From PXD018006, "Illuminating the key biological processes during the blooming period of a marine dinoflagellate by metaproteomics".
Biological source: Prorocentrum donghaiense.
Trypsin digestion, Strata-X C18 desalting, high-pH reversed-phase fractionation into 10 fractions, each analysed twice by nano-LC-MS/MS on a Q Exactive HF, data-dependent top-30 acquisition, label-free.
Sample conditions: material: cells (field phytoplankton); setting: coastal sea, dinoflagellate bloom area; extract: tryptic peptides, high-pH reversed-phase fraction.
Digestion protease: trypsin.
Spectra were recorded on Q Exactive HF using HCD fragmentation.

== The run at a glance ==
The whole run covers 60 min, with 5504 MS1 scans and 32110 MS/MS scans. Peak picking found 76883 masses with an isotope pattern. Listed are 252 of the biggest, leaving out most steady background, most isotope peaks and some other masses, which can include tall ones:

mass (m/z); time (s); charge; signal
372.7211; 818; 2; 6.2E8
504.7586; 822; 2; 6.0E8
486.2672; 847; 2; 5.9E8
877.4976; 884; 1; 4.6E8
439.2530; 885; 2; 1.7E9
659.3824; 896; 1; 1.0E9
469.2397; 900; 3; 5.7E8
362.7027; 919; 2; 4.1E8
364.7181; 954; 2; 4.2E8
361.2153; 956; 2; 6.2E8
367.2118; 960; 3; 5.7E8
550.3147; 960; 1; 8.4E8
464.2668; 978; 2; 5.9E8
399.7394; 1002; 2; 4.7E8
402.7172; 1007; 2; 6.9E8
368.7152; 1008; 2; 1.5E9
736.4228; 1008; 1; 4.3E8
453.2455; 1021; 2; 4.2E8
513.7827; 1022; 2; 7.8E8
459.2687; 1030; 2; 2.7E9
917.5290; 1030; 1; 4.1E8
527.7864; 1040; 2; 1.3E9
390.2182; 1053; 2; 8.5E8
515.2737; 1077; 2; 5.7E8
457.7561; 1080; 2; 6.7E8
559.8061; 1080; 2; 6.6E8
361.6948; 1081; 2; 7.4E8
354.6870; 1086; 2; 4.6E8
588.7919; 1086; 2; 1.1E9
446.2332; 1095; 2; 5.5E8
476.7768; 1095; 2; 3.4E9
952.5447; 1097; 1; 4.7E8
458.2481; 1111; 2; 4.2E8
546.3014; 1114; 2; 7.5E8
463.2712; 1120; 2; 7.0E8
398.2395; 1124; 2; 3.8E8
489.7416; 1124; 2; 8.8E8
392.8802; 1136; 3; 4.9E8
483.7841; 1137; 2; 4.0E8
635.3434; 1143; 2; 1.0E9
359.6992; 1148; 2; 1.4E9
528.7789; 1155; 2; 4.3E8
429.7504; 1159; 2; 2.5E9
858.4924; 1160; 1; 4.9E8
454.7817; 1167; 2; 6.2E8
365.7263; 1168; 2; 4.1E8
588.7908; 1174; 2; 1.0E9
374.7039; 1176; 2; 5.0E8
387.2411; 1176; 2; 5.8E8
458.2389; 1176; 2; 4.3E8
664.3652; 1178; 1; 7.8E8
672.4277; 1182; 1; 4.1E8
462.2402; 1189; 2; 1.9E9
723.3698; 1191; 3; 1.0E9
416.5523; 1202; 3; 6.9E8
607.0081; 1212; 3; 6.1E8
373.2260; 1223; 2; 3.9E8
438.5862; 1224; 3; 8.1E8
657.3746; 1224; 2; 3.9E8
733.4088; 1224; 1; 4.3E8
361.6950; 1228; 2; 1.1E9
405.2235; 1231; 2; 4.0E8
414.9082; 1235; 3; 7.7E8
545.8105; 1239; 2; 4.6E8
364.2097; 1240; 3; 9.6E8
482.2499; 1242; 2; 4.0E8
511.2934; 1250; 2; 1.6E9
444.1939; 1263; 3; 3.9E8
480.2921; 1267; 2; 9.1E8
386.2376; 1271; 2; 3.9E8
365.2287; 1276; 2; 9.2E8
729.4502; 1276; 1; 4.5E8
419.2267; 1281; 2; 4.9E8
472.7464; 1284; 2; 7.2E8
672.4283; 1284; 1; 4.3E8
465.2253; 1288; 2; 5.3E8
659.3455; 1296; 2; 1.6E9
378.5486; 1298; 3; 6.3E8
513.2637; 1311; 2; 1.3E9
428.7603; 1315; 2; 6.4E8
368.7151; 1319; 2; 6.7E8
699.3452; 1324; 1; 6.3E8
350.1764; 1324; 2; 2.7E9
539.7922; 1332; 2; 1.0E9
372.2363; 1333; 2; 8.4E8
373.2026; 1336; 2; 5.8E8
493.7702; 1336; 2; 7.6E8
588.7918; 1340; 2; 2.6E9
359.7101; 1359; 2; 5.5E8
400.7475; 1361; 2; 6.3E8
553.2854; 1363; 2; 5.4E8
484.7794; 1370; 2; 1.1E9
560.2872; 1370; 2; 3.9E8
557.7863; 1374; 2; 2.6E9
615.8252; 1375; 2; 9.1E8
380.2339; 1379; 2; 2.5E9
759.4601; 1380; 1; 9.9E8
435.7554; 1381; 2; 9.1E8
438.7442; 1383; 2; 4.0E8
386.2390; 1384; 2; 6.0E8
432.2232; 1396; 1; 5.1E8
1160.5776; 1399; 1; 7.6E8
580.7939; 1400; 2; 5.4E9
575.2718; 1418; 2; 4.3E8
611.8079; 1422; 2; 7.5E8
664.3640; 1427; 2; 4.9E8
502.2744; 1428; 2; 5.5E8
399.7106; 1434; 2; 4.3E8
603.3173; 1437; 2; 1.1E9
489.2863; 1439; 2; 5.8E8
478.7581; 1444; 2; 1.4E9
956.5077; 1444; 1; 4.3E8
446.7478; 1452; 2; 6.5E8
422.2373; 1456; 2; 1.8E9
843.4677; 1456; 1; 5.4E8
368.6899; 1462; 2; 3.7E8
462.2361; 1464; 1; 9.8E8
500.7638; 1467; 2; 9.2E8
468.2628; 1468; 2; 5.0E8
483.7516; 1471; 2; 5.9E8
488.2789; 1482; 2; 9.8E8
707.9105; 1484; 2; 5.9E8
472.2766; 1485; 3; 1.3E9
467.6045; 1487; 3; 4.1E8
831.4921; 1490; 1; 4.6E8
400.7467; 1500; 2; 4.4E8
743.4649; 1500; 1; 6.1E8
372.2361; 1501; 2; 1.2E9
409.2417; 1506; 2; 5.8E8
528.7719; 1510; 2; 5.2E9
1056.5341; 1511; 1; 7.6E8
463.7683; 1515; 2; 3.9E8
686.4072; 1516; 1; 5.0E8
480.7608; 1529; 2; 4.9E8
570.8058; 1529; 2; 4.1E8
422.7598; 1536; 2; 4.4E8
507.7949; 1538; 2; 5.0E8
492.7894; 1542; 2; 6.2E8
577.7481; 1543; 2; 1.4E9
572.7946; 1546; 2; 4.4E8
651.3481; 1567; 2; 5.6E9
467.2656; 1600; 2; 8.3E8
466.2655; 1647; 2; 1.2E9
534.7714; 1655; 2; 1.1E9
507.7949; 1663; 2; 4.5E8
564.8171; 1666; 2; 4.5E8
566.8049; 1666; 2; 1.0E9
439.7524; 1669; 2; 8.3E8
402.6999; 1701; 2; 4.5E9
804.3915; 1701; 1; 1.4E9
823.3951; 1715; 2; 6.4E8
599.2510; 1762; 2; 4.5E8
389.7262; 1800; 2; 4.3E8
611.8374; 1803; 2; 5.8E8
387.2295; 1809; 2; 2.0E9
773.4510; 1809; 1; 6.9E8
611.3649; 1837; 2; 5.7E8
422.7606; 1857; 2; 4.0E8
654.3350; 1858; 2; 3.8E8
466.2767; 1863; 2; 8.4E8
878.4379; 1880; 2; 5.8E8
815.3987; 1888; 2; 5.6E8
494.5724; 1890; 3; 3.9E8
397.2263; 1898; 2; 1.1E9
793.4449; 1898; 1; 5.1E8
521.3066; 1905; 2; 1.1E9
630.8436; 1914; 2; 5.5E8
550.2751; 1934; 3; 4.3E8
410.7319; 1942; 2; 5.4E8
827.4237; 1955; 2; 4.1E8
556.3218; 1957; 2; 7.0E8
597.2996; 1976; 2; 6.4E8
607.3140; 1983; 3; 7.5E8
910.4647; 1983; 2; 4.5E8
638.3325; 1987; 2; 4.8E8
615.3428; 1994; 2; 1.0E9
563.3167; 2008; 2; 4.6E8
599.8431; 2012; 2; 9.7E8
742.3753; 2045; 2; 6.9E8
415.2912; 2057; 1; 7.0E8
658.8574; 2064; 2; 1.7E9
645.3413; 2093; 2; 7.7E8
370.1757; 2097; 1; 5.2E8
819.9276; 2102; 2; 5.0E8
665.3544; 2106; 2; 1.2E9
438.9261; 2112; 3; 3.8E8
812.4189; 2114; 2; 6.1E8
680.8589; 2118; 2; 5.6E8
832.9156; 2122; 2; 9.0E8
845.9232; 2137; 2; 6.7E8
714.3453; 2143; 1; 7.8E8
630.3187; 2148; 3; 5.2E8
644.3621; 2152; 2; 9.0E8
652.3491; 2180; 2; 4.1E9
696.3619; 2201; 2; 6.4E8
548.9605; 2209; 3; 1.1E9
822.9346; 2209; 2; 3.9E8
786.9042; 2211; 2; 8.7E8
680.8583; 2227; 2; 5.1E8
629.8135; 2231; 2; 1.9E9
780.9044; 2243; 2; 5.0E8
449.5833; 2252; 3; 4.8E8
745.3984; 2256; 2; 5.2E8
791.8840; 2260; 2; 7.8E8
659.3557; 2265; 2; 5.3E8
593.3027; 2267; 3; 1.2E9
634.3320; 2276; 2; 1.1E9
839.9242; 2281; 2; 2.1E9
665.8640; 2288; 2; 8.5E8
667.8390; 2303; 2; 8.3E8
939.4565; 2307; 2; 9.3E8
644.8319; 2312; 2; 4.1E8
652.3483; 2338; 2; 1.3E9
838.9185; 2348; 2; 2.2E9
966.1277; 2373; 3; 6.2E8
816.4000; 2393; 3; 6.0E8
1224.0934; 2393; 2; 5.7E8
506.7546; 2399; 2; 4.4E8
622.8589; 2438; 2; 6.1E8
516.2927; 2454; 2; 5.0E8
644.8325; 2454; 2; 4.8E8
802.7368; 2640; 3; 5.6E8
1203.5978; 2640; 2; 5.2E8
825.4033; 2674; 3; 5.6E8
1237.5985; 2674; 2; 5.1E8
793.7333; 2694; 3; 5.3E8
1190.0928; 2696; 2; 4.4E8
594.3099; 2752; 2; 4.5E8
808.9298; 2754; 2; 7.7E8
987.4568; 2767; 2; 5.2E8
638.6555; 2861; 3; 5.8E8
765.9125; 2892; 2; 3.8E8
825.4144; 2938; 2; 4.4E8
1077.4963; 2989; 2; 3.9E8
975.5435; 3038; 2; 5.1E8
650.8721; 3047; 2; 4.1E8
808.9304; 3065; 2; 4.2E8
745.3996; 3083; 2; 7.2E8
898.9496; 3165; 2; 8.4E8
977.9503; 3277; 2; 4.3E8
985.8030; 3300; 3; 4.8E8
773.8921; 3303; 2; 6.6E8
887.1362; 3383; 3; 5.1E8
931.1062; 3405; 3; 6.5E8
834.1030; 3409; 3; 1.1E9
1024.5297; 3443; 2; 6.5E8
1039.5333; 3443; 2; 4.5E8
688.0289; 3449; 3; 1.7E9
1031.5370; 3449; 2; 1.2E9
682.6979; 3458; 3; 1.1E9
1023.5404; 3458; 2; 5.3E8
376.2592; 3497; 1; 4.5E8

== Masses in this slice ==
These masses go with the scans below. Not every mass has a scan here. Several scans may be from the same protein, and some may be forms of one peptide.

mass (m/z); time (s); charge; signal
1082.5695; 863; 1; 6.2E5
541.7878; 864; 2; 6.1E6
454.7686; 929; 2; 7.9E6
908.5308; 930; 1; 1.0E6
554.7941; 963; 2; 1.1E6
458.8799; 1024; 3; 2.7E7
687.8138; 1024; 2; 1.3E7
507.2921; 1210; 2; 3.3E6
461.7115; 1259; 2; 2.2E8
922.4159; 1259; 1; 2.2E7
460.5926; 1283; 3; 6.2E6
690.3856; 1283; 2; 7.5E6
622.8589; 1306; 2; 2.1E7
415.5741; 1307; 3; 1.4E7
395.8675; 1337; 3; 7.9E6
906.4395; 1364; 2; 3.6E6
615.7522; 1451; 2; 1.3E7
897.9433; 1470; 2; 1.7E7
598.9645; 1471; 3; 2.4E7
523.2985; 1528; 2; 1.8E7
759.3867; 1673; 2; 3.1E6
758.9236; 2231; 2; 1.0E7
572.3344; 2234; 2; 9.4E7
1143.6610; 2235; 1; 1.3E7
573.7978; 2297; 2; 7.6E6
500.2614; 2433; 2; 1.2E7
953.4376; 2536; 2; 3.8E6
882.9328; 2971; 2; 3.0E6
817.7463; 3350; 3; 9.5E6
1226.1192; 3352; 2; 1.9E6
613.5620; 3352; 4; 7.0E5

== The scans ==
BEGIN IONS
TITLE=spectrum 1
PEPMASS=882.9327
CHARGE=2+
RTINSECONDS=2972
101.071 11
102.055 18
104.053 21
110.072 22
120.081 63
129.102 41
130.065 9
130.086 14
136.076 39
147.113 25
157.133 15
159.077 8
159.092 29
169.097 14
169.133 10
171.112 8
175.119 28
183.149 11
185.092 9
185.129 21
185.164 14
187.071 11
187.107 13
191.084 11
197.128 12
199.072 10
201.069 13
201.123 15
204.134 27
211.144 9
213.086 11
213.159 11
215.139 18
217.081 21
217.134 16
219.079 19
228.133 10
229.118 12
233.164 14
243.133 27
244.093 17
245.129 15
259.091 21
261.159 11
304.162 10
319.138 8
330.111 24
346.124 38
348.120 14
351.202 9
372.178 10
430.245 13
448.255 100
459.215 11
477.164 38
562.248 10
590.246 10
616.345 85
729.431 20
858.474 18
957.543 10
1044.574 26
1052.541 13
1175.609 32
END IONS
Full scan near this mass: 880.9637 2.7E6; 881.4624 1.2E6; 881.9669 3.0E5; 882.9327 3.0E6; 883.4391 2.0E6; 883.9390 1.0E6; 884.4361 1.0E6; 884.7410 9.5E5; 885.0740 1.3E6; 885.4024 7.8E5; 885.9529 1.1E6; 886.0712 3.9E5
ID: MSEEIMSVELPAPFGK
Reliability: 0.75
Could also be: something unlisted, 0.25
Ion assignments:
  147.113 y(1)
  204.134 y(2)
  351.202 y(3)
  448.255 y(4)
  616.345 y(6)
  729.431 y(7)
  858.474 y(8)
  957.543 y(9)
  1044.574 y(10)
  1175.609 y(11)
  219.079 b(2)
  348.120 b(3)
  477.164 b(4)
  590.246 b(5)
  129.102 y(1)-H2O
  130.086 y(1)-NH3
  187.107 y(2)-NH3
  430.245 y(4)-H2O
  201.069 b(2)-H2O
  330.111 b(3)-H2O
  191.084 a(2)
  169.097 internal PA
  183.149 internal LP-CO
  199.072 internal SE-H2O
  201.123 internal VE-CO
  211.144 internal LP
  215.139 internal EI-CO
  217.081 internal SE
  229.118 internal VE
  243.133 internal EI
  245.129 internal IM
  259.091 internal EE
  346.124 internal SEE
  372.178 internal EEI
  102.055 Imm-E
  104.053 Imm-M
  120.081 Imm-F

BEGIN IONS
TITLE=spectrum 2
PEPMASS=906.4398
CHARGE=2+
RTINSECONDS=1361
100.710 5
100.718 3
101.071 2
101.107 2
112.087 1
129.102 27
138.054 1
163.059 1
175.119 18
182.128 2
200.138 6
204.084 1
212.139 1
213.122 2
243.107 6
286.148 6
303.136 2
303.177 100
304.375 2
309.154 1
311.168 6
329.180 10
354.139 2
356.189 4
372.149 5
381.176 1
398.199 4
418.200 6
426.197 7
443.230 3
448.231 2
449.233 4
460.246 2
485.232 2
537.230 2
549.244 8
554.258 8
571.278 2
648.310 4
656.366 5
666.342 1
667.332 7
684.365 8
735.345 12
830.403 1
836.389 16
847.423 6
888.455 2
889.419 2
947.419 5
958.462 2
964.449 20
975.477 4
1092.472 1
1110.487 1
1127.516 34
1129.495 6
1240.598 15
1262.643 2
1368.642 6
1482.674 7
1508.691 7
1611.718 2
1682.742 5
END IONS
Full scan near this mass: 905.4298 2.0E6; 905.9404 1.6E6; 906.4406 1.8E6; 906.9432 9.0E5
ID: KAENALYQQSIM[+15.9949]DQR isolated at M+1
Reliability: 0.70
Could also be: something unlisted, 0.30
Source protein: Cilia- and flagella-associated protein 157 (PCOR1329_LOCUS83667, A0ABN9Y9A2, Prorocentrum cordatum), if the peptide is right
Ion assignments:
  175.119 y(1)
  303.177 y(2)
  418.200 y(3)
  1368.642 y(11)
  1482.674 y(12)
  1611.718 y(13)
  1682.742 y(14)
  200.138 b(2)
  329.180 b(3)
  443.230 b(4)
  1508.691 b(13)
  286.148 y(2)-NH3
  182.128 b(2)-H2O
  311.168 b(3)-H2O
  426.197 b(4)-NH3
  101.107 a(1)
  101.071 Imm-Q
  112.087 Imm-R-NH3

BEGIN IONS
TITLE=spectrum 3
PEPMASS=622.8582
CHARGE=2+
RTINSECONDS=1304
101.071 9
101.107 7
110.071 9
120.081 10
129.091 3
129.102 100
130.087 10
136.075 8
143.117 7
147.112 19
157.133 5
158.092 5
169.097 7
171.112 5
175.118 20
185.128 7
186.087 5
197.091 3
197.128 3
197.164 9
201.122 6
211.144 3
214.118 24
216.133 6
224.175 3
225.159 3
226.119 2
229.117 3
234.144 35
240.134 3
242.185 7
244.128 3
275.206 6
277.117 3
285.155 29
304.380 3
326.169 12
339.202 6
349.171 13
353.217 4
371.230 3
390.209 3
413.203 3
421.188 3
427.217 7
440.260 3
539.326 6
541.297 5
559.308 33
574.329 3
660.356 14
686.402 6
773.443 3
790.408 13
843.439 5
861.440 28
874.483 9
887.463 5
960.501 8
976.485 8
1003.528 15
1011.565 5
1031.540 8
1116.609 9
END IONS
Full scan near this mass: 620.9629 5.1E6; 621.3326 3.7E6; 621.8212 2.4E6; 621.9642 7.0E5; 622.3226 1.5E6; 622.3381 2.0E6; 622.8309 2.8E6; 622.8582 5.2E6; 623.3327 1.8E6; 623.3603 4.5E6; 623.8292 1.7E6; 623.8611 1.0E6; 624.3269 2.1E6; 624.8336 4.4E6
ID: KLETITPIDSK
Reliability: 0.99
Could also be: -
Source protein: FHA domain-containing protein (PCOR1329_LOCUS35072, A0ABN9T356, Prorocentrum cordatum)
Ion assignments:
  147.112 y(1)
  234.144 y(2)
  349.171 y(3)
  559.308 y(5)
  660.356 y(6)
  773.443 y(7)
  874.483 y(8)
  1003.528 y(9)
  1116.609 y(10)
  242.185 b(2)
  371.230 b(3)
  686.402 b(6)
  1011.565 b(9)
  129.102 y(1)-H2O
  130.087 y(1)-NH3
  216.133 y(2)-H2O
  541.297 y(5)-H2O
  224.175 b(2)-H2O
  225.159 b(2)-NH3
  353.217 b(3)-H2O
  440.260 b(8)-NH3++
  101.107 a(1)
  326.169 internal PID
  413.203 internal PIDS
  427.217 internal TPID

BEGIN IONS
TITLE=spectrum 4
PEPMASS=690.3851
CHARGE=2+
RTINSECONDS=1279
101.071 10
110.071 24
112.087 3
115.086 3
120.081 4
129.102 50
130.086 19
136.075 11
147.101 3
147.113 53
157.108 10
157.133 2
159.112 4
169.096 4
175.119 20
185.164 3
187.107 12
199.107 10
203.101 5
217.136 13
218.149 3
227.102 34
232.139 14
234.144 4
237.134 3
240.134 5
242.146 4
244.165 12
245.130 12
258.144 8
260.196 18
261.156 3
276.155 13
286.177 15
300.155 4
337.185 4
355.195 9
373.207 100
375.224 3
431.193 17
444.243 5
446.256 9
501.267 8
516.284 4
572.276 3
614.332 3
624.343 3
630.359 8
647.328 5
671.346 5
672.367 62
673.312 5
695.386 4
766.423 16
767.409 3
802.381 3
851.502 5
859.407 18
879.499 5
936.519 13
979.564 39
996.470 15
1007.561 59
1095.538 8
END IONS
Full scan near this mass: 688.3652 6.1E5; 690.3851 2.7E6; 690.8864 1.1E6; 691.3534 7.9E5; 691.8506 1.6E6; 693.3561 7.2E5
ID: RPAEVAAAIGAPEK
Reliability: 0.99
Could also be: -
Source protein: Uncharacterized protein (PCOR1329_LOCUS56180, A0ABN9VB45, Prorocentrum cordatum)
Ion assignments:
  147.113 y(1)
  276.155 y(2)
  373.207 y(3)
  444.243 y(4)
  501.267 y(5)
  624.343 b(6)
  695.386 b(7)
  766.423 b(8)
  879.499 b(9)
  936.519 b(10)
  1007.561 b(11)
  129.102 y(1)-H2O
  130.086 y(1)-NH3
  258.144 y(2)-H2O
  355.195 y(3)-H2O
  237.134 b(2)-NH3
  851.502 a(9)
  979.564 a(11)
  300.155 internal AEV
  112.087 Imm-R-NH3

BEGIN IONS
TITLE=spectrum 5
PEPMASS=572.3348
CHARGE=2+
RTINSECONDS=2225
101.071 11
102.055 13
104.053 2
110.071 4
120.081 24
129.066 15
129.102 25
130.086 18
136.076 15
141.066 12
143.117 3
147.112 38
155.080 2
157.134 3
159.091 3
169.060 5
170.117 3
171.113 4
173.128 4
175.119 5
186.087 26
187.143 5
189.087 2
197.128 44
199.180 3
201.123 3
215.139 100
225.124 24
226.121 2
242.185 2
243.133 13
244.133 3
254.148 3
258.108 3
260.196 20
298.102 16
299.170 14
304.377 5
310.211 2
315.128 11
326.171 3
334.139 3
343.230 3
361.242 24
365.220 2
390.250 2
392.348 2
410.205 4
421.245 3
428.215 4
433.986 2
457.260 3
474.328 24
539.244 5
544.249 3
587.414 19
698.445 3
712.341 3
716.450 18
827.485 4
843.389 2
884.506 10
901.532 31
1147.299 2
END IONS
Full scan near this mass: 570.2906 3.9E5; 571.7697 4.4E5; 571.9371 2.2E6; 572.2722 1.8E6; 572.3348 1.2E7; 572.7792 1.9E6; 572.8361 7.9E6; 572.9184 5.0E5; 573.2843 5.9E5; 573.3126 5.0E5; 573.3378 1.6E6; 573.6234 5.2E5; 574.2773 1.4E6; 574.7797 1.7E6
ID: ELGQEILTLK
Reliability: 0.99
Could also be: -
Source protein: Dynein regulatory complex protein 10 (PCOR1329_LOCUS40944, A0ABN9TRJ6, Prorocentrum cordatum)
Ion assignments:
  147.112 y(1)
  260.196 y(2)
  361.242 y(3)
  474.328 y(4)
  587.414 y(5)
  716.450 y(6)
  901.532 y(8)
  243.133 b(2)
  428.215 b(4)
  129.102 y(1)-H2O
  130.086 y(1)-NH3
  242.185 y(2)-H2O
  343.230 y(3)-H2O
  698.445 y(6)-H2O
  827.485 y(7)-NH3
  884.506 y(8)-NH3
  225.124 b(2)-H2O
  410.205 b(4)-H2O
  539.244 b(5)-H2O
  102.055 a(1)
  215.139 a(2)
  143.117 internal LG-CO
  171.113 internal LG
  186.087 internal GQ
  258.108 internal QE
  299.170 internal LGQ
  315.128 internal GQE
  101.071 Imm-Q

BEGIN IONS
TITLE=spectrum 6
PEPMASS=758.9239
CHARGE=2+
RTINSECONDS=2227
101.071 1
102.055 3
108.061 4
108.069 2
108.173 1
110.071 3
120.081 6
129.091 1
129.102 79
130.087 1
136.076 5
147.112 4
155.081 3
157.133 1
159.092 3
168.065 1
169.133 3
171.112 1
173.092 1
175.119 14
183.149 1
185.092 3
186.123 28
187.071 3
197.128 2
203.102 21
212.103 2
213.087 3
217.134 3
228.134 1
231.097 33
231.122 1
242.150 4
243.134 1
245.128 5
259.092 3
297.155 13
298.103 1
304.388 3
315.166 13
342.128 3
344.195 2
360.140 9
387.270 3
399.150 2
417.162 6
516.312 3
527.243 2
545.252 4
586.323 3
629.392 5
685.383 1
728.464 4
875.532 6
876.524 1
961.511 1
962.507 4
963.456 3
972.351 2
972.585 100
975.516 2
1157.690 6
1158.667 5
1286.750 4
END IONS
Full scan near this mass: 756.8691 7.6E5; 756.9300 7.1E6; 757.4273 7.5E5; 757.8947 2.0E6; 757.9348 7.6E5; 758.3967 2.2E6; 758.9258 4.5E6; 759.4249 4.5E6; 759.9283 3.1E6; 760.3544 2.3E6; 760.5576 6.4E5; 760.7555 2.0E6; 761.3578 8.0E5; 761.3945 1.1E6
ID: none found

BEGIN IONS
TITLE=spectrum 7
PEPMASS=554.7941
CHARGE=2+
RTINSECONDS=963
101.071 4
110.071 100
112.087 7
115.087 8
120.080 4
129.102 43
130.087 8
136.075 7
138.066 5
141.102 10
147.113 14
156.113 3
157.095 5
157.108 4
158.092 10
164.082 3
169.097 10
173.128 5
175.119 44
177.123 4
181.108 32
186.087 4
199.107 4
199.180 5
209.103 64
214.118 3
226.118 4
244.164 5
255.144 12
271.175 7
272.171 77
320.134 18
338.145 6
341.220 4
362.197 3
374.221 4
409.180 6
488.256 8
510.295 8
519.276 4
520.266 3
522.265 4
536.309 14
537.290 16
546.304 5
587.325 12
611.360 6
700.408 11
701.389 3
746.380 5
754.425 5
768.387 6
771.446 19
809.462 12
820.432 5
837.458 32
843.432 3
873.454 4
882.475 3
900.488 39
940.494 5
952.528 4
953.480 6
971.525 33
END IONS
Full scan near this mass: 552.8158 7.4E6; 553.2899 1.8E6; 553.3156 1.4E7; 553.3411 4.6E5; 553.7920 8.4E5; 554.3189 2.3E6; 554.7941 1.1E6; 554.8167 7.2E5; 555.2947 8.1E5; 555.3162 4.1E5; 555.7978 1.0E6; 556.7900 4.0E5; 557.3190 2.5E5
ID: HAEALVNAAGR
Reliability: 0.99
Could also be: -
Source protein: Uncharacterized protein (PCOR1329_LOCUS54866, A0ABN9V5F5, Prorocentrum cordatum)
Ion assignments:
  175.119 y(1)
  488.256 y(5)
  587.325 y(6)
  700.408 y(7)
  771.446 y(8)
  900.488 y(9)
  971.525 y(10)
  209.103 b(2)
  338.145 b(3)
  409.180 b(4)
  522.265 b(5)
  157.108 y(1)-H2O
  158.092 y(1)-NH3
  754.425 y(8)-NH3
  882.475 y(9)-H2O
  320.134 b(3)-H2O
  181.108 a(2)
  186.087 internal NA
  214.118 internal VN
  110.071 Imm-H
  112.087 Imm-R-NH3

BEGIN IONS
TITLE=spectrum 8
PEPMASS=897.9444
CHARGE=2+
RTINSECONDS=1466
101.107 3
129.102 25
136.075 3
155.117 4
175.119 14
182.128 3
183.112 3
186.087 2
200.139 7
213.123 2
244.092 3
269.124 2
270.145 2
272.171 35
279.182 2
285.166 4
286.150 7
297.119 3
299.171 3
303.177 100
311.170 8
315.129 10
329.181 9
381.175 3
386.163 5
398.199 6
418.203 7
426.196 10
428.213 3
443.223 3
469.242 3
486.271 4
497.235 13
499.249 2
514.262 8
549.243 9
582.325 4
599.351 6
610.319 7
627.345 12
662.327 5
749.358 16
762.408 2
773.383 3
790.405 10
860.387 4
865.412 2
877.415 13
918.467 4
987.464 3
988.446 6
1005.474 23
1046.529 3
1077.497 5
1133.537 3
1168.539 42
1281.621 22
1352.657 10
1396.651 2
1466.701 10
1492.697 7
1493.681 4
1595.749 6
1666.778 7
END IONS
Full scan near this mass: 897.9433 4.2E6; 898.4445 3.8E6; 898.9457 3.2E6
ID: KAENALYQQSIMDQR
Reliability: 0.99
Could also be: -
Source protein: Cilia- and flagella-associated protein 157 (PCOR1329_LOCUS83667, A0ABN9Y9A2, Prorocentrum cordatum)
Ion assignments:
  175.119 y(1)
  303.177 y(2)
  418.203 y(3)
  549.243 y(4)
  662.327 y(5)
  749.358 y(6)
  877.415 y(7)
  1005.474 y(8)
  1168.539 y(9)
  1281.621 y(10)
  1352.657 y(11)
  1466.701 y(12)
  1595.749 y(13)
  1666.778 y(14)
  200.139 b(2)
  329.181 b(3)
  443.223 b(4)
  514.262 b(5)
  627.345 b(6)
  790.405 b(7)
  918.467 b(8)
  1046.529 b(9)
  1492.697 b(13)
  285.166 y(2)-H2O
  286.150 y(2)-NH3
  860.387 y(7)-NH3
  987.464 y(8)-H2O
  988.446 y(8)-NH3
  182.128 b(2)-H2O
  183.112 b(2)-NH3
  311.170 b(3)-H2O
  426.196 b(4)-NH3
  497.235 b(5)-NH3
  610.319 b(6)-NH3
  773.383 b(7)-NH3
  101.107 a(1)
  599.351 a(6)
  762.408 a(7)
  186.087 internal NA
  244.092 internal EN
  297.119 internal AEN-H2O
  299.171 internal NAL
  315.129 internal AEN
  386.163 internal AENA
  428.213 internal ENAL
  136.075 Imm-Y

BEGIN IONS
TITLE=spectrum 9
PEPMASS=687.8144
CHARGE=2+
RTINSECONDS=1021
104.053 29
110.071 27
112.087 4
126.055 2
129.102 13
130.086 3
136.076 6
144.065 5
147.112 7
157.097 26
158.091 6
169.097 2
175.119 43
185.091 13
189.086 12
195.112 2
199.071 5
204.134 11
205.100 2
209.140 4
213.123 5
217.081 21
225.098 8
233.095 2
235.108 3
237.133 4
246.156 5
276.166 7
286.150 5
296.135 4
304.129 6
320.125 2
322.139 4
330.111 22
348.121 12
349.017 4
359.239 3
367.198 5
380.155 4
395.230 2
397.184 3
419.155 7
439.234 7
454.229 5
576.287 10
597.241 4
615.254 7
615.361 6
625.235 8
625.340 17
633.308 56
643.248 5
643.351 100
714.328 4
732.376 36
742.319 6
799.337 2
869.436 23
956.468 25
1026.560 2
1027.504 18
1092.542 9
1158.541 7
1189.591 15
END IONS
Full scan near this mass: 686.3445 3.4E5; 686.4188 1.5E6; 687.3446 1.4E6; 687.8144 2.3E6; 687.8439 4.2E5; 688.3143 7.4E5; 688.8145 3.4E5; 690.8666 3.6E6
ID: DTMASHVGHYTR
Reliability: 0.99
Could also be: -
Source protein: Splicing factor subunit (PCOR1329_LOCUS57738, A0ABN9VG92, Prorocentrum cordatum)
Ion assignments:
  175.119 y(1)
  276.166 y(2)
  576.287 y(4)
  633.308 y(5)
  732.376 y(6)
  869.436 y(7)
  956.468 y(8)
  1027.504 y(9)
  1158.541 y(10)
  217.081 b(2)
  348.121 b(3)
  419.155 b(4)
  643.248 b(6)
  742.319 b(7)
  799.337 b(8)
  158.091 y(1)-NH3
  199.071 b(2)-H2O
  330.111 b(3)-H2O
  625.235 b(6)-H2O
  189.086 a(2)
  320.125 a(3)
  615.254 a(6)
  129.102 internal VG-CO
  157.097 internal VG
  205.100 internal TM-CO
  209.140 internal HV-CO
  225.098 internal SH
  233.095 internal TM
  237.133 internal HV
  296.135 internal ASH
  104.053 Imm-M
  110.071 Imm-H
  112.087 Imm-R-NH3
  136.076 Imm-Y

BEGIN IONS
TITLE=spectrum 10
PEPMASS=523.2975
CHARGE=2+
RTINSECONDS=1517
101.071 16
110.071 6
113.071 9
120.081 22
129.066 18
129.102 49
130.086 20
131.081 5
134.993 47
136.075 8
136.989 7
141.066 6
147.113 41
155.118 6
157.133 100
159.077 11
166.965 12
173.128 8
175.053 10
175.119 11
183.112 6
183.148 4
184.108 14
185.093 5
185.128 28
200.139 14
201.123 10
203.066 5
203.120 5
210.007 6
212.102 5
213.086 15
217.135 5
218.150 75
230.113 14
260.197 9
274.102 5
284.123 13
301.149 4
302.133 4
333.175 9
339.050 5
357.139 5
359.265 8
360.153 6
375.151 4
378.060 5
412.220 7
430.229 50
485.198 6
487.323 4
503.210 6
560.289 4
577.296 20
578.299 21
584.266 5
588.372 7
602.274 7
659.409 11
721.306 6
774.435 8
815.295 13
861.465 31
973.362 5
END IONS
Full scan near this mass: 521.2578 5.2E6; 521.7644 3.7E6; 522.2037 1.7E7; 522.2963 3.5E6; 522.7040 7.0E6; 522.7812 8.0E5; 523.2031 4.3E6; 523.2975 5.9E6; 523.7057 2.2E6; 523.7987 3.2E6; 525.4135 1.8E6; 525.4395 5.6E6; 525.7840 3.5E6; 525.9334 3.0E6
ID: no reliable match

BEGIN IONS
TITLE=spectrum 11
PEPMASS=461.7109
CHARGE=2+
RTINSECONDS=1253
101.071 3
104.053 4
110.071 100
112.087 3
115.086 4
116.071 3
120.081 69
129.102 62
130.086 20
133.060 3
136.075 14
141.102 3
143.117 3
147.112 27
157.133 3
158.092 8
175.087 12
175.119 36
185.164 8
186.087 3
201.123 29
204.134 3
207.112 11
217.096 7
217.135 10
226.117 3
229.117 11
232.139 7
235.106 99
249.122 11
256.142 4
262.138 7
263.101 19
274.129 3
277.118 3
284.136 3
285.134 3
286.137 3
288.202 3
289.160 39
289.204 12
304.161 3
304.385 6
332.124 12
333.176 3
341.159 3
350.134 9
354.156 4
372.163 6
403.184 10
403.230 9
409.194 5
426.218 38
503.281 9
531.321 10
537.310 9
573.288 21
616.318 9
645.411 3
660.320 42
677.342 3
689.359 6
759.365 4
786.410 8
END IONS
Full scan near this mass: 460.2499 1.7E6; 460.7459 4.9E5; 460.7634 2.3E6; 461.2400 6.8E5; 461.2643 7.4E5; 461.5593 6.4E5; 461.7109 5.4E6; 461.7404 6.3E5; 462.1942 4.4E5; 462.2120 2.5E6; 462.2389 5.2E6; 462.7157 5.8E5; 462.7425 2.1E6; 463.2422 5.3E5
ID: DFSFHGGR
Reliability: 0.99
Could also be: -
Source protein: Uncharacterized protein (PCOR1329_LOCUS42221, A0ABN9TTK7, Prorocentrum cordatum)
Ion assignments:
  175.119 y(1)
  232.139 y(2)
  289.160 y(3)
  426.218 y(4)
  573.288 y(5)
  660.320 y(6)
  263.101 b(2)
  350.134 b(3)
  158.092 y(1)-NH3
  409.194 y(4)-NH3
  332.124 b(3)-H2O
  235.106 a(2)
  285.134 internal FH
  354.156 internal SFH-H2O
  372.163 internal SFH
  110.071 Imm-H
  112.087 Imm-R-NH3
  120.081 Imm-F

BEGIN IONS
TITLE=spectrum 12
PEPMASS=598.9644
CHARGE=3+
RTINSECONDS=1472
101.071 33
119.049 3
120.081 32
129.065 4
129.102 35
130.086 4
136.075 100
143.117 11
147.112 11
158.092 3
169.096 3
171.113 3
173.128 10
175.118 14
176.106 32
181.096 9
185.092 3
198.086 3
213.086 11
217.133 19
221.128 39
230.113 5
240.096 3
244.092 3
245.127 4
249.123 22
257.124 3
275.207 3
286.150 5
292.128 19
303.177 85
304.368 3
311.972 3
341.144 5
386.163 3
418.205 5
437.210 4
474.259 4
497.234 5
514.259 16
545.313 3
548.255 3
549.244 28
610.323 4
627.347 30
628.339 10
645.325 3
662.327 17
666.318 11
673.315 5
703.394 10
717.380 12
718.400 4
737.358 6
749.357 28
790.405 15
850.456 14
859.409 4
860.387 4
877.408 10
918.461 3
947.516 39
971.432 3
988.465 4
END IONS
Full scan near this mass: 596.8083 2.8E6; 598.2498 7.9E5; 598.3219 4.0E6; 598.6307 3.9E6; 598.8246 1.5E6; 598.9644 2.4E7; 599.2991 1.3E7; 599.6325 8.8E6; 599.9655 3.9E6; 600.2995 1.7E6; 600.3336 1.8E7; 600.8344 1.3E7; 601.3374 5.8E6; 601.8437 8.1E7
The same neutral mass as scan 8, at another charge and at about the same time. Shared peaks include scan 8's b(8), y(1), y(2), y(3), y(4), y(5), y(6) and y(7).
ID: KAENALYQQSIMDQR
Reliability: 0.99
Could also be: -
Source protein: Cilia- and flagella-associated protein 157 (PCOR1329_LOCUS83667, A0ABN9Y9A2, Prorocentrum cordatum)
Ion assignments:
  175.118 y(1)
  303.177 y(2)
  418.205 y(3)
  549.244 y(4)
  662.327 y(5)
  749.357 y(6)
  877.408 y(7)
  514.259 b(5)
  627.347 b(6)
  790.405 b(7)
  918.461 b(8)
  158.092 y(1)-NH3
  286.150 y(2)-NH3
  859.409 y(7)-H2O
  860.387 y(7)-NH3
  497.234 b(5)-NH3
  249.123 b(5)-NH3++
  610.323 b(6)-NH3
  244.092 internal EN
  257.124 internal QQ
  292.128 internal YQ
  386.163 internal AENA
  101.071 Imm-Q
  136.075 Imm-Y

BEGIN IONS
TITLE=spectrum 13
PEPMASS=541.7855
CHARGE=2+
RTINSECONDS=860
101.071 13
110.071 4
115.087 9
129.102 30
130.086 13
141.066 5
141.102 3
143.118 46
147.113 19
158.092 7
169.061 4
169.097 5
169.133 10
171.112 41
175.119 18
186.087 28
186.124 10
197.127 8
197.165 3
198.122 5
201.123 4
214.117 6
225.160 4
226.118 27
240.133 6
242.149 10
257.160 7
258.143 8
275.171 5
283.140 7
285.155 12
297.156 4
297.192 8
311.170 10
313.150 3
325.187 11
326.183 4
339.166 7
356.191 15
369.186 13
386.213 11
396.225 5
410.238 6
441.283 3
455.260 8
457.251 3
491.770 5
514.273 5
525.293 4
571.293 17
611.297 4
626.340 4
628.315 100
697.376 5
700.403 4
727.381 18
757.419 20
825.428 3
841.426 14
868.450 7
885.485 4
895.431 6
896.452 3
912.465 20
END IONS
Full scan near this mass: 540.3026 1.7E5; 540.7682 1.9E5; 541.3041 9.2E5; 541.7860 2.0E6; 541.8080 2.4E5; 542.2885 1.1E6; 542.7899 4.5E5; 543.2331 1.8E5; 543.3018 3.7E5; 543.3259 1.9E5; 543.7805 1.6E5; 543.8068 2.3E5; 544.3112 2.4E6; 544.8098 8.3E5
ID: AVANVGGGAPNR
Reliability: 0.90
Could also be: -
Source protein: Peptidase M16 C-terminal domain-containing protein (PCOR1329_LOCUS82751, A0ABN9Y5N1, Prorocentrum cordatum)
Ion assignments:
  175.119 y(1)
  386.213 y(3)
  457.251 y(4)
  514.273 y(5)
  571.293 y(6)
  628.315 y(7)
  727.381 y(8)
  841.426 y(9)
  912.465 y(10)
  171.112 b(2)
  242.149 b(3)
  356.191 b(4)
  455.260 b(5)
  158.092 y(1)-NH3
  369.186 y(3)-NH3
  895.431 y(10)-NH3
  339.166 b(4)-NH3
  143.118 a(2)
  141.102 internal AP-CO
  169.097 internal AP
  186.087 internal AN
  186.124 internal NV-CO
  214.117 internal NV
  226.118 internal GAP
  283.140 internal APN
  285.155 internal VAN

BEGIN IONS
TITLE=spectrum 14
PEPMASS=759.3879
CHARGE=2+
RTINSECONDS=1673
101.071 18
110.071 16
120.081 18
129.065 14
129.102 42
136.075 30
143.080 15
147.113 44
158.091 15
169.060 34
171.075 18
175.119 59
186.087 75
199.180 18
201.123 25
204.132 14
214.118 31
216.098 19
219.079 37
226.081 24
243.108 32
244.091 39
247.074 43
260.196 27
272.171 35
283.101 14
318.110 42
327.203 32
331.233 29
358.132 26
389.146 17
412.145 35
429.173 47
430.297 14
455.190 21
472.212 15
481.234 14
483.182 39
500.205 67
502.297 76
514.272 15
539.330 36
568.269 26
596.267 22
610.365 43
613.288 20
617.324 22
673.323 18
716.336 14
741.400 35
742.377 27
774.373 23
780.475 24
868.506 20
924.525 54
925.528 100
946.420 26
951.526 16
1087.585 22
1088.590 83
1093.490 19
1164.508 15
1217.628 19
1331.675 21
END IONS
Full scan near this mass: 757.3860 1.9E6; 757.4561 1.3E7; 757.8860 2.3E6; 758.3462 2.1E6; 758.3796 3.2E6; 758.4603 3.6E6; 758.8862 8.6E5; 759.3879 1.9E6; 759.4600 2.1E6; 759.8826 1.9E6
ID: GQNEYGSGIAGPLPR isolated at M+2
Reliability: 0.99
Could also be: -
Source protein: Alpha-N-acetylglucosaminidase tim-barrel domain-containing protein (PCOR1329_LOCUS29341, A0ABN9SFI0, Prorocentrum cordatum)
Ion assignments:
  175.119 y(1)
  272.171 y(2)
  539.330 y(5)
  610.365 y(6)
  780.475 y(8)
  924.525 y(10)
  1087.585 y(11)
  186.087 b(2)
  429.173 b(4)
  169.060 b(2)-NH3
  283.101 b(3)-NH3
  412.145 b(4)-NH3
  158.091 a(2)
  101.071 Imm-Q
  136.075 Imm-Y
  925.528 y(10) M+1
  1088.590 y(11) M+1

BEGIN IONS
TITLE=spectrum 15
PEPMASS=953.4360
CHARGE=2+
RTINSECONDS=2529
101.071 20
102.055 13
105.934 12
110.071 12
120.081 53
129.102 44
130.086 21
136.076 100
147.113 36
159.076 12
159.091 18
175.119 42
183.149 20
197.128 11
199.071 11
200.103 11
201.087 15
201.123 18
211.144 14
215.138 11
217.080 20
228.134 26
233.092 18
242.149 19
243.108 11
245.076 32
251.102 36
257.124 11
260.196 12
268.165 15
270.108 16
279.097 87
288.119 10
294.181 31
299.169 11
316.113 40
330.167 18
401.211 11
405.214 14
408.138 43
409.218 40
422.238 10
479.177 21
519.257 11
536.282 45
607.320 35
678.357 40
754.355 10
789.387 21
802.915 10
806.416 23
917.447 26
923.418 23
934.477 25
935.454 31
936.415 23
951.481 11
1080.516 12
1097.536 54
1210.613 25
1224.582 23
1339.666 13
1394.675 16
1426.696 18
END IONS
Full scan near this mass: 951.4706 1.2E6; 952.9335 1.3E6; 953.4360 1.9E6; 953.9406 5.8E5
ID: YDEASELYQQAANQFK isolated at M+1
Reliability: 0.99
Could also be: -
Source protein: Alpha-soluble NSF attachment protein (PCOR1329_LOCUS26040, A0ABN9S4Z8, Prorocentrum cordatum)
Ion assignments:
  147.113 y(1)
  294.181 y(2)
  422.238 y(3)
  536.282 y(4)
  607.320 y(5)
  678.357 y(6)
  806.416 y(7)
  934.477 y(8)
  1097.536 y(9)
  1210.613 y(10)
  1339.666 y(11)
  1426.696 y(12)
  279.097 b(2)
  408.138 b(3)
  479.177 b(4)
  129.102 y(1)-H2O
  130.086 y(1)-NH3
  405.214 y(3)-NH3
  519.257 y(4)-NH3
  789.387 y(7)-NH3
  917.447 y(8)-NH3
  1080.516 y(9)-NH3
  251.102 a(2)
  159.076 internal AS
  199.071 internal SE-H2O
  200.103 internal QA
  201.087 internal EA
  217.080 internal SE
  243.108 internal NQ
  245.076 internal DE
  257.124 internal QQ
  270.108 internal EAS-H2O
  288.119 internal EAS
  316.113 internal DEA
  330.167 internal SEL
  101.071 Imm-Q
  102.055 Imm-E
  120.081 Imm-F
  136.076 Imm-Y

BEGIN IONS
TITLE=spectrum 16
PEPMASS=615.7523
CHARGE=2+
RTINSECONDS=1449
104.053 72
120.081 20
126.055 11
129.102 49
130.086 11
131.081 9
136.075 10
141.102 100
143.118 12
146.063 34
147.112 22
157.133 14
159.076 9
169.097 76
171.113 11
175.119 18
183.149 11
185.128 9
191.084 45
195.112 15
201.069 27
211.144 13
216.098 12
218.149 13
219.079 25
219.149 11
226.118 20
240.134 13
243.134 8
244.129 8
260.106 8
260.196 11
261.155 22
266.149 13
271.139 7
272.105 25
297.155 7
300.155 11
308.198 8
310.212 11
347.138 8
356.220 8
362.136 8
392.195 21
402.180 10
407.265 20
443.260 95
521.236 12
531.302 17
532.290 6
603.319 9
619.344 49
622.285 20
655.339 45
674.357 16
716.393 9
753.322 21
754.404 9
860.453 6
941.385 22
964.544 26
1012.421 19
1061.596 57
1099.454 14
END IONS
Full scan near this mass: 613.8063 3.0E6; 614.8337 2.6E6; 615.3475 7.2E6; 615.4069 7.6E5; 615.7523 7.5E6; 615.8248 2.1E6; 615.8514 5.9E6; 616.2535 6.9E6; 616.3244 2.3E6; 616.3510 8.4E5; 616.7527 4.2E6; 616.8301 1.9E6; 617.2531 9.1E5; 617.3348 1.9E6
ID: MSAGMMTEMNK
Reliability: 0.99
Could also be: -
Source protein: Uncharacterized protein (PCOR1329_LOCUS73929, A0ABN9XB87, Prorocentrum cordatum)
Ion assignments:
  147.112 y(1)
  261.155 y(2)
  392.195 y(3)
  521.236 y(4)
  622.285 y(5)
  753.322 y(6)
  941.385 y(8)
  1012.421 y(9)
  1099.454 y(10)
  219.079 b(2)
  347.138 b(4)
  129.102 y(1)-H2O
  130.086 y(1)-NH3
  244.129 y(2)-NH3
  201.069 b(2)-H2O
  272.105 b(3)-H2O
  191.084 a(2)
  216.098 internal SAG
  260.106 internal AGM
  362.136 internal MTE
  104.053 Imm-M

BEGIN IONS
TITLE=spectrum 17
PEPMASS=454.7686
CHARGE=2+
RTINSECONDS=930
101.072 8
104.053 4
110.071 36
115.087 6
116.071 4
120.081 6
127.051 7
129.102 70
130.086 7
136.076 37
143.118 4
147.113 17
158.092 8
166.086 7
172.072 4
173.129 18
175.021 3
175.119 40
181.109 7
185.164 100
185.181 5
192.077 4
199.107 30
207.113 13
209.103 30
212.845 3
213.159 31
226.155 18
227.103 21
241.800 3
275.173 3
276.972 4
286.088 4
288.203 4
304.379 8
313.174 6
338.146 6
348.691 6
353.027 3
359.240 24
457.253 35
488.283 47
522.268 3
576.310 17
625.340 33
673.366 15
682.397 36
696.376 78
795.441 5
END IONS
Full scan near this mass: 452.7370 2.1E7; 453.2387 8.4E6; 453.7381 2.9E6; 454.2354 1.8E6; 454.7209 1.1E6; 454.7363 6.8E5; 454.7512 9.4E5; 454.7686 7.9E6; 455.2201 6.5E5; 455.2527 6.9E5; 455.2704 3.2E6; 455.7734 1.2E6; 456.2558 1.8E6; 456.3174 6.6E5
ID: LVAHEALR
Reliability: 0.99
Could also be: -
Source protein: Uncharacterized protein (PCOR1329_LOCUS54866, A0ABN9V5F5, Prorocentrum cordatum)
Ion assignments:
  175.119 y(1)
  288.203 y(2)
  359.240 y(3)
  488.283 y(4)
  625.340 y(5)
  313.174 y(5)++
  696.376 y(6)
  348.691 y(6)++
  795.441 y(7)
  213.159 b(2)
  158.092 y(1)-NH3
  185.164 a(2)
  181.109 internal AH-CO
  209.103 internal AH
  338.146 internal AHE
  110.071 Imm-H

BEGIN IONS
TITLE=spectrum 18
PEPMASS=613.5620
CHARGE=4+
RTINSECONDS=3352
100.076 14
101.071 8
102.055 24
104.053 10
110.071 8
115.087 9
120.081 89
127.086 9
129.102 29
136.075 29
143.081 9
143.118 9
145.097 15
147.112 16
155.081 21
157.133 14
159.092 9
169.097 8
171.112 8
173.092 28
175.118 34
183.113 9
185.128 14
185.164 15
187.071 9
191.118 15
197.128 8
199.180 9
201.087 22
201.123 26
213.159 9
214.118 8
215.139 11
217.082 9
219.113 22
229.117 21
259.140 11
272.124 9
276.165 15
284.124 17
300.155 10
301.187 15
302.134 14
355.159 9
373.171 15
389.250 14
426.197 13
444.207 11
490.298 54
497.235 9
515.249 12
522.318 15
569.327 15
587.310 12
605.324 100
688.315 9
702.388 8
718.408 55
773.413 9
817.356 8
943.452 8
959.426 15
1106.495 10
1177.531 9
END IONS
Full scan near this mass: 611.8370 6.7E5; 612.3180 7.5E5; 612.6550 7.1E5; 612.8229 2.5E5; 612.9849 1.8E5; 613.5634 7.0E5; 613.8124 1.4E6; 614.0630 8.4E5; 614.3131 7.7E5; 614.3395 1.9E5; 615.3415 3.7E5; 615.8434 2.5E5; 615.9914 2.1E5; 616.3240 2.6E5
ID: unidentified

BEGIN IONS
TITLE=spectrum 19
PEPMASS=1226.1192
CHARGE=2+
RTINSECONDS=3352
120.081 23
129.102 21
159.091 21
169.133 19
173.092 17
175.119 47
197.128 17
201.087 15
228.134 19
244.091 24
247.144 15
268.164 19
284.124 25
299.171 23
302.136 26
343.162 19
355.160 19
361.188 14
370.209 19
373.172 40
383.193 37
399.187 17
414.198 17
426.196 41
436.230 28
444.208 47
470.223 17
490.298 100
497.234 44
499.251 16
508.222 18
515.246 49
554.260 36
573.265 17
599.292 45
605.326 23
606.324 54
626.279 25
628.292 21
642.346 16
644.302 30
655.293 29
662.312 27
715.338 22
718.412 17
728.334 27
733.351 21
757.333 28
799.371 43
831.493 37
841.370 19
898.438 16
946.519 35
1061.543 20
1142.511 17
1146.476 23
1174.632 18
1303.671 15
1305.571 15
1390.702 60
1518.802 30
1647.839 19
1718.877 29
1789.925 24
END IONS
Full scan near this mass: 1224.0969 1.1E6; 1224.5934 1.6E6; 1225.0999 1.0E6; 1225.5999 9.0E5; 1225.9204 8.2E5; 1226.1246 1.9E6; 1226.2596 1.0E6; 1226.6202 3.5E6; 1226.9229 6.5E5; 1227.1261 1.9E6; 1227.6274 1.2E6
ID: SAE[+14.0157]AAAFAAEKSELDDIID[+14.0157]TLSR
Reliability: 0.50
Could also be: SAE[+14.0157]AAAFAAEKSELDDIIDTLSR[+14.0157], 0.30; something unlisted, 0.20
Source protein: Uncharacterized protein (PCOR1329_LOCUS50308, A0ABN9UP62, Prorocentrum cordatum), if the peptide is right
Ion assignments under the best match:
  175.119 y(1)
  605.326 y(5)
  718.412 y(6)
  831.493 y(7)
  946.519 y(8)
  1174.632 y(10)
  1303.671 y(11)
  1518.802 y(13)
  1647.839 y(14)
  1718.877 y(15)
  1789.925 y(16)
  302.136 b(3)
  373.172 b(4)
  444.208 b(5)
  515.246 b(6)
  662.312 b(7)
  733.351 b(8)
  284.124 b(3)-H2O
  355.160 b(4)-H2O
  426.196 b(5)-H2O
  497.234 b(6)-H2O
  644.302 b(7)-H2O
  715.338 b(8)-H2O
  173.092 internal AE-CO
  201.087 internal AE
  361.188 internal AAAF
  120.081 Imm-F

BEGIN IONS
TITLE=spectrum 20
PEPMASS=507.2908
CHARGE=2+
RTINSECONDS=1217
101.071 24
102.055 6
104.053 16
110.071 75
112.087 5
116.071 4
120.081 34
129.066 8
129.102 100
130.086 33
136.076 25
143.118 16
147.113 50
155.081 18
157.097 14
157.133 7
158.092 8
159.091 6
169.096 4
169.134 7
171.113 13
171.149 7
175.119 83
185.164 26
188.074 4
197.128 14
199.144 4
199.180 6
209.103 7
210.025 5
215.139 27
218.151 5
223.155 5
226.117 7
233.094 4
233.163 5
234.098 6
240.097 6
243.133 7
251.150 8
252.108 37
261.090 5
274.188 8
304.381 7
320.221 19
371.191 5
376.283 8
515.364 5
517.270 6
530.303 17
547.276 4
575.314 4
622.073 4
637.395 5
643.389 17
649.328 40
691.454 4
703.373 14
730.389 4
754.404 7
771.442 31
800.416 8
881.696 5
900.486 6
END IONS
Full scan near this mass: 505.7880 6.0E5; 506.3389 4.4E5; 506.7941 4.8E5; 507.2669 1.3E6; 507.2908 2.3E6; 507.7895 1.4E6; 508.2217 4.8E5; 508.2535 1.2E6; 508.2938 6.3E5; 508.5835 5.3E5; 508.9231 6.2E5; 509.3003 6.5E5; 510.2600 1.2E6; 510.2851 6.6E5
ID: unidentified

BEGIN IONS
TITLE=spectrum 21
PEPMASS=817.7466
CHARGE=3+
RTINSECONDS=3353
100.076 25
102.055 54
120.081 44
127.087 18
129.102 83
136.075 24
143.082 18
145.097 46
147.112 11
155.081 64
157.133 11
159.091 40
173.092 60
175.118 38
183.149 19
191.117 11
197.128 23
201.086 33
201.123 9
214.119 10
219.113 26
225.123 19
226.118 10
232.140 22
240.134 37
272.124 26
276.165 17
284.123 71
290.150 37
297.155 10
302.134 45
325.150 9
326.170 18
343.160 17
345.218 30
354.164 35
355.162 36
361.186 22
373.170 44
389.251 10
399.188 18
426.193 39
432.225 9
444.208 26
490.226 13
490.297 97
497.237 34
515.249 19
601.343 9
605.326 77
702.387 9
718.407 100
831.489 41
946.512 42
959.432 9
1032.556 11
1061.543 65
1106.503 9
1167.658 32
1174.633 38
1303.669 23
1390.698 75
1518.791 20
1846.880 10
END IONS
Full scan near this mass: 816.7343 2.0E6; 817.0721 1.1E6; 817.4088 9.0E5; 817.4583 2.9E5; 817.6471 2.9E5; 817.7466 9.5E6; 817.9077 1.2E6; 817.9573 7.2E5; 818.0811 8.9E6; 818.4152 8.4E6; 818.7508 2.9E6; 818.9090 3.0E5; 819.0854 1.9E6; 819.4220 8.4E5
ID: SAE[+14.0157]AAAFAAEKSELDDIIDTLSR[+14.0157]
Reliability: 0.25
Could also be: something unlisted, 0.75
Source protein: Uncharacterized protein (PCOR1329_LOCUS50308, A0ABN9UP62, Prorocentrum cordatum), if the peptide is right
Ion assignments:
  276.165 y(2)
  389.251 y(3)
  490.297 y(4)
  605.326 y(5)
  718.407 y(6)
  831.489 y(7)
  946.512 y(8)
  1174.633 y(10)
  1303.669 y(11)
  1518.791 y(13)
  302.134 b(3)
  373.170 b(4)
  444.208 b(5)
  515.249 b(6)
  1061.543 b(11)
  1390.698 b(14)
  1846.880 b(18)
  284.123 b(3)-H2O
  355.162 b(4)-H2O
  426.193 b(5)-H2O
  497.237 b(6)-H2O
  143.082 internal AA
  173.092 internal AE-CO
  191.117 internal AF-CO
  201.086 internal AE
  201.123 internal LS
  214.119 internal AAA
  219.113 internal AF
  272.124 internal AAE
  290.150 internal AAF
  361.186 internal AAAF
  102.055 Imm-E
  120.081 Imm-F

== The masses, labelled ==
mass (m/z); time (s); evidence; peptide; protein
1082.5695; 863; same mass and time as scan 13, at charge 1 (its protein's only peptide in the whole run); AVANVGGGAPNR; Peptidase M16 C-terminal domain-containing protein (A0ABN9Y5N1) (rests on one peptide)
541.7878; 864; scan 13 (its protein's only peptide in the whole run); AVANVGGGAPNR; Peptidase M16 C-terminal domain-containing protein (A0ABN9Y5N1) (rests on one peptide)
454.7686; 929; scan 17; LVAHEALR; Uncharacterized protein (A0ABN9V5F5)
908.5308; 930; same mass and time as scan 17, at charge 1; LVAHEALR; Uncharacterized protein (A0ABN9V5F5)
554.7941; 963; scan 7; HAEALVNAAGR; Uncharacterized protein (A0ABN9V5F5)
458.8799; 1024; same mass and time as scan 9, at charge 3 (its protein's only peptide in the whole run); DTMASHVGHYTR; Splicing factor subunit (A0ABN9VG92) (rests on one peptide)
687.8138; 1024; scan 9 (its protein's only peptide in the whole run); DTMASHVGHYTR; Splicing factor subunit (A0ABN9VG92) (rests on one peptide)
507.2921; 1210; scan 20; unassigned; -
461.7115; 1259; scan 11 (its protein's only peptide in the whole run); DFSFHGGR; Uncharacterized protein (A0ABN9TTK7) (rests on one peptide)
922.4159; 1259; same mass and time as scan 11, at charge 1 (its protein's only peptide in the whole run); DFSFHGGR; Uncharacterized protein (A0ABN9TTK7) (rests on one peptide)
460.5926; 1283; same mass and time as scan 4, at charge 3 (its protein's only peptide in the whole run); RPAEVAAAIGAPEK; Uncharacterized protein (A0ABN9VB45) (rests on one peptide)
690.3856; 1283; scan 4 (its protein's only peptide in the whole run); RPAEVAAAIGAPEK; Uncharacterized protein (A0ABN9VB45) (rests on one peptide)
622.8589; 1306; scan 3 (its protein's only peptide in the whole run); KLETITPIDSK; FHA domain-containing protein (A0ABN9T356) (rests on one peptide)
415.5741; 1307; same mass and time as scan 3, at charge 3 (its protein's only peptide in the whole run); KLETITPIDSK; FHA domain-containing protein (A0ABN9T356) (rests on one peptide)
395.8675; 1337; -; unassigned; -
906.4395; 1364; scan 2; KAENALYQQSIM[+15.9949]DQR isolated at M+1 (uncertain); Cilia- and flagella-associated protein 157 (A0ABN9Y9A2), if the peptide is right
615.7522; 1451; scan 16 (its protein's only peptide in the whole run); MSAGMMTEMNK; Uncharacterized protein (A0ABN9XB87) (rests on one peptide)
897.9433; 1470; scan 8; KAENALYQQSIMDQR; Cilia- and flagella-associated protein 157 (A0ABN9Y9A2)
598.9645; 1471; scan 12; KAENALYQQSIMDQR; Cilia- and flagella-associated protein 157 (A0ABN9Y9A2)
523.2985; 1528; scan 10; unassigned; -
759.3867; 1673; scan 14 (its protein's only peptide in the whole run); GQNEYGSGIAGPLPR isolated at M+2; Alpha-N-acetylglucosaminidase tim-barrel domain-containing protein (A0ABN9SFI0) (rests on one peptide)
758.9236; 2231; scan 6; unassigned; -
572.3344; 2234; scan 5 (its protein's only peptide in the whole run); ELGQEILTLK; Dynein regulatory complex protein 10 (A0ABN9TRJ6) (rests on one peptide)
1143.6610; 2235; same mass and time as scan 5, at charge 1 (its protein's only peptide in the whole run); ELGQEILTLK; Dynein regulatory complex protein 10 (A0ABN9TRJ6) (rests on one peptide)
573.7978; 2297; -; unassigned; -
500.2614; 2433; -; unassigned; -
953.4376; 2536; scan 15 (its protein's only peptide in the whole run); YDEASELYQQAANQFK isolated at M+1; Alpha-soluble NSF attachment protein (A0ABN9S4Z8) (rests on one peptide)
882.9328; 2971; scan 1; MSEEIMSVELPAPFGK (uncertain); -
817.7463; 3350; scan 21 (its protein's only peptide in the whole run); SAE[+14.0157]AAAFAAEKSELDDIIDTLSR[+14.0157] (only a guess); Uncharacterized protein (A0ABN9UP62), if the peptide is right (rests on one peptide)
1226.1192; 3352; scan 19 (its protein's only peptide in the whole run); SAE[+14.0157]AAAFAAEKSELDDIID[+14.0157]TLSR (only a guess); Uncharacterized protein (A0ABN9UP62), if the peptide is right (rests on one peptide)
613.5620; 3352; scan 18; unassigned; -

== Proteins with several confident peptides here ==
- Scans 7 and 17: 2 peptides of Uncharacterized protein (PCOR1329_LOCUS54866, A0ABN9V5F5, Prorocentrum cordatum). These scans cover residues 423-433 and 510-517 of its 629 residues.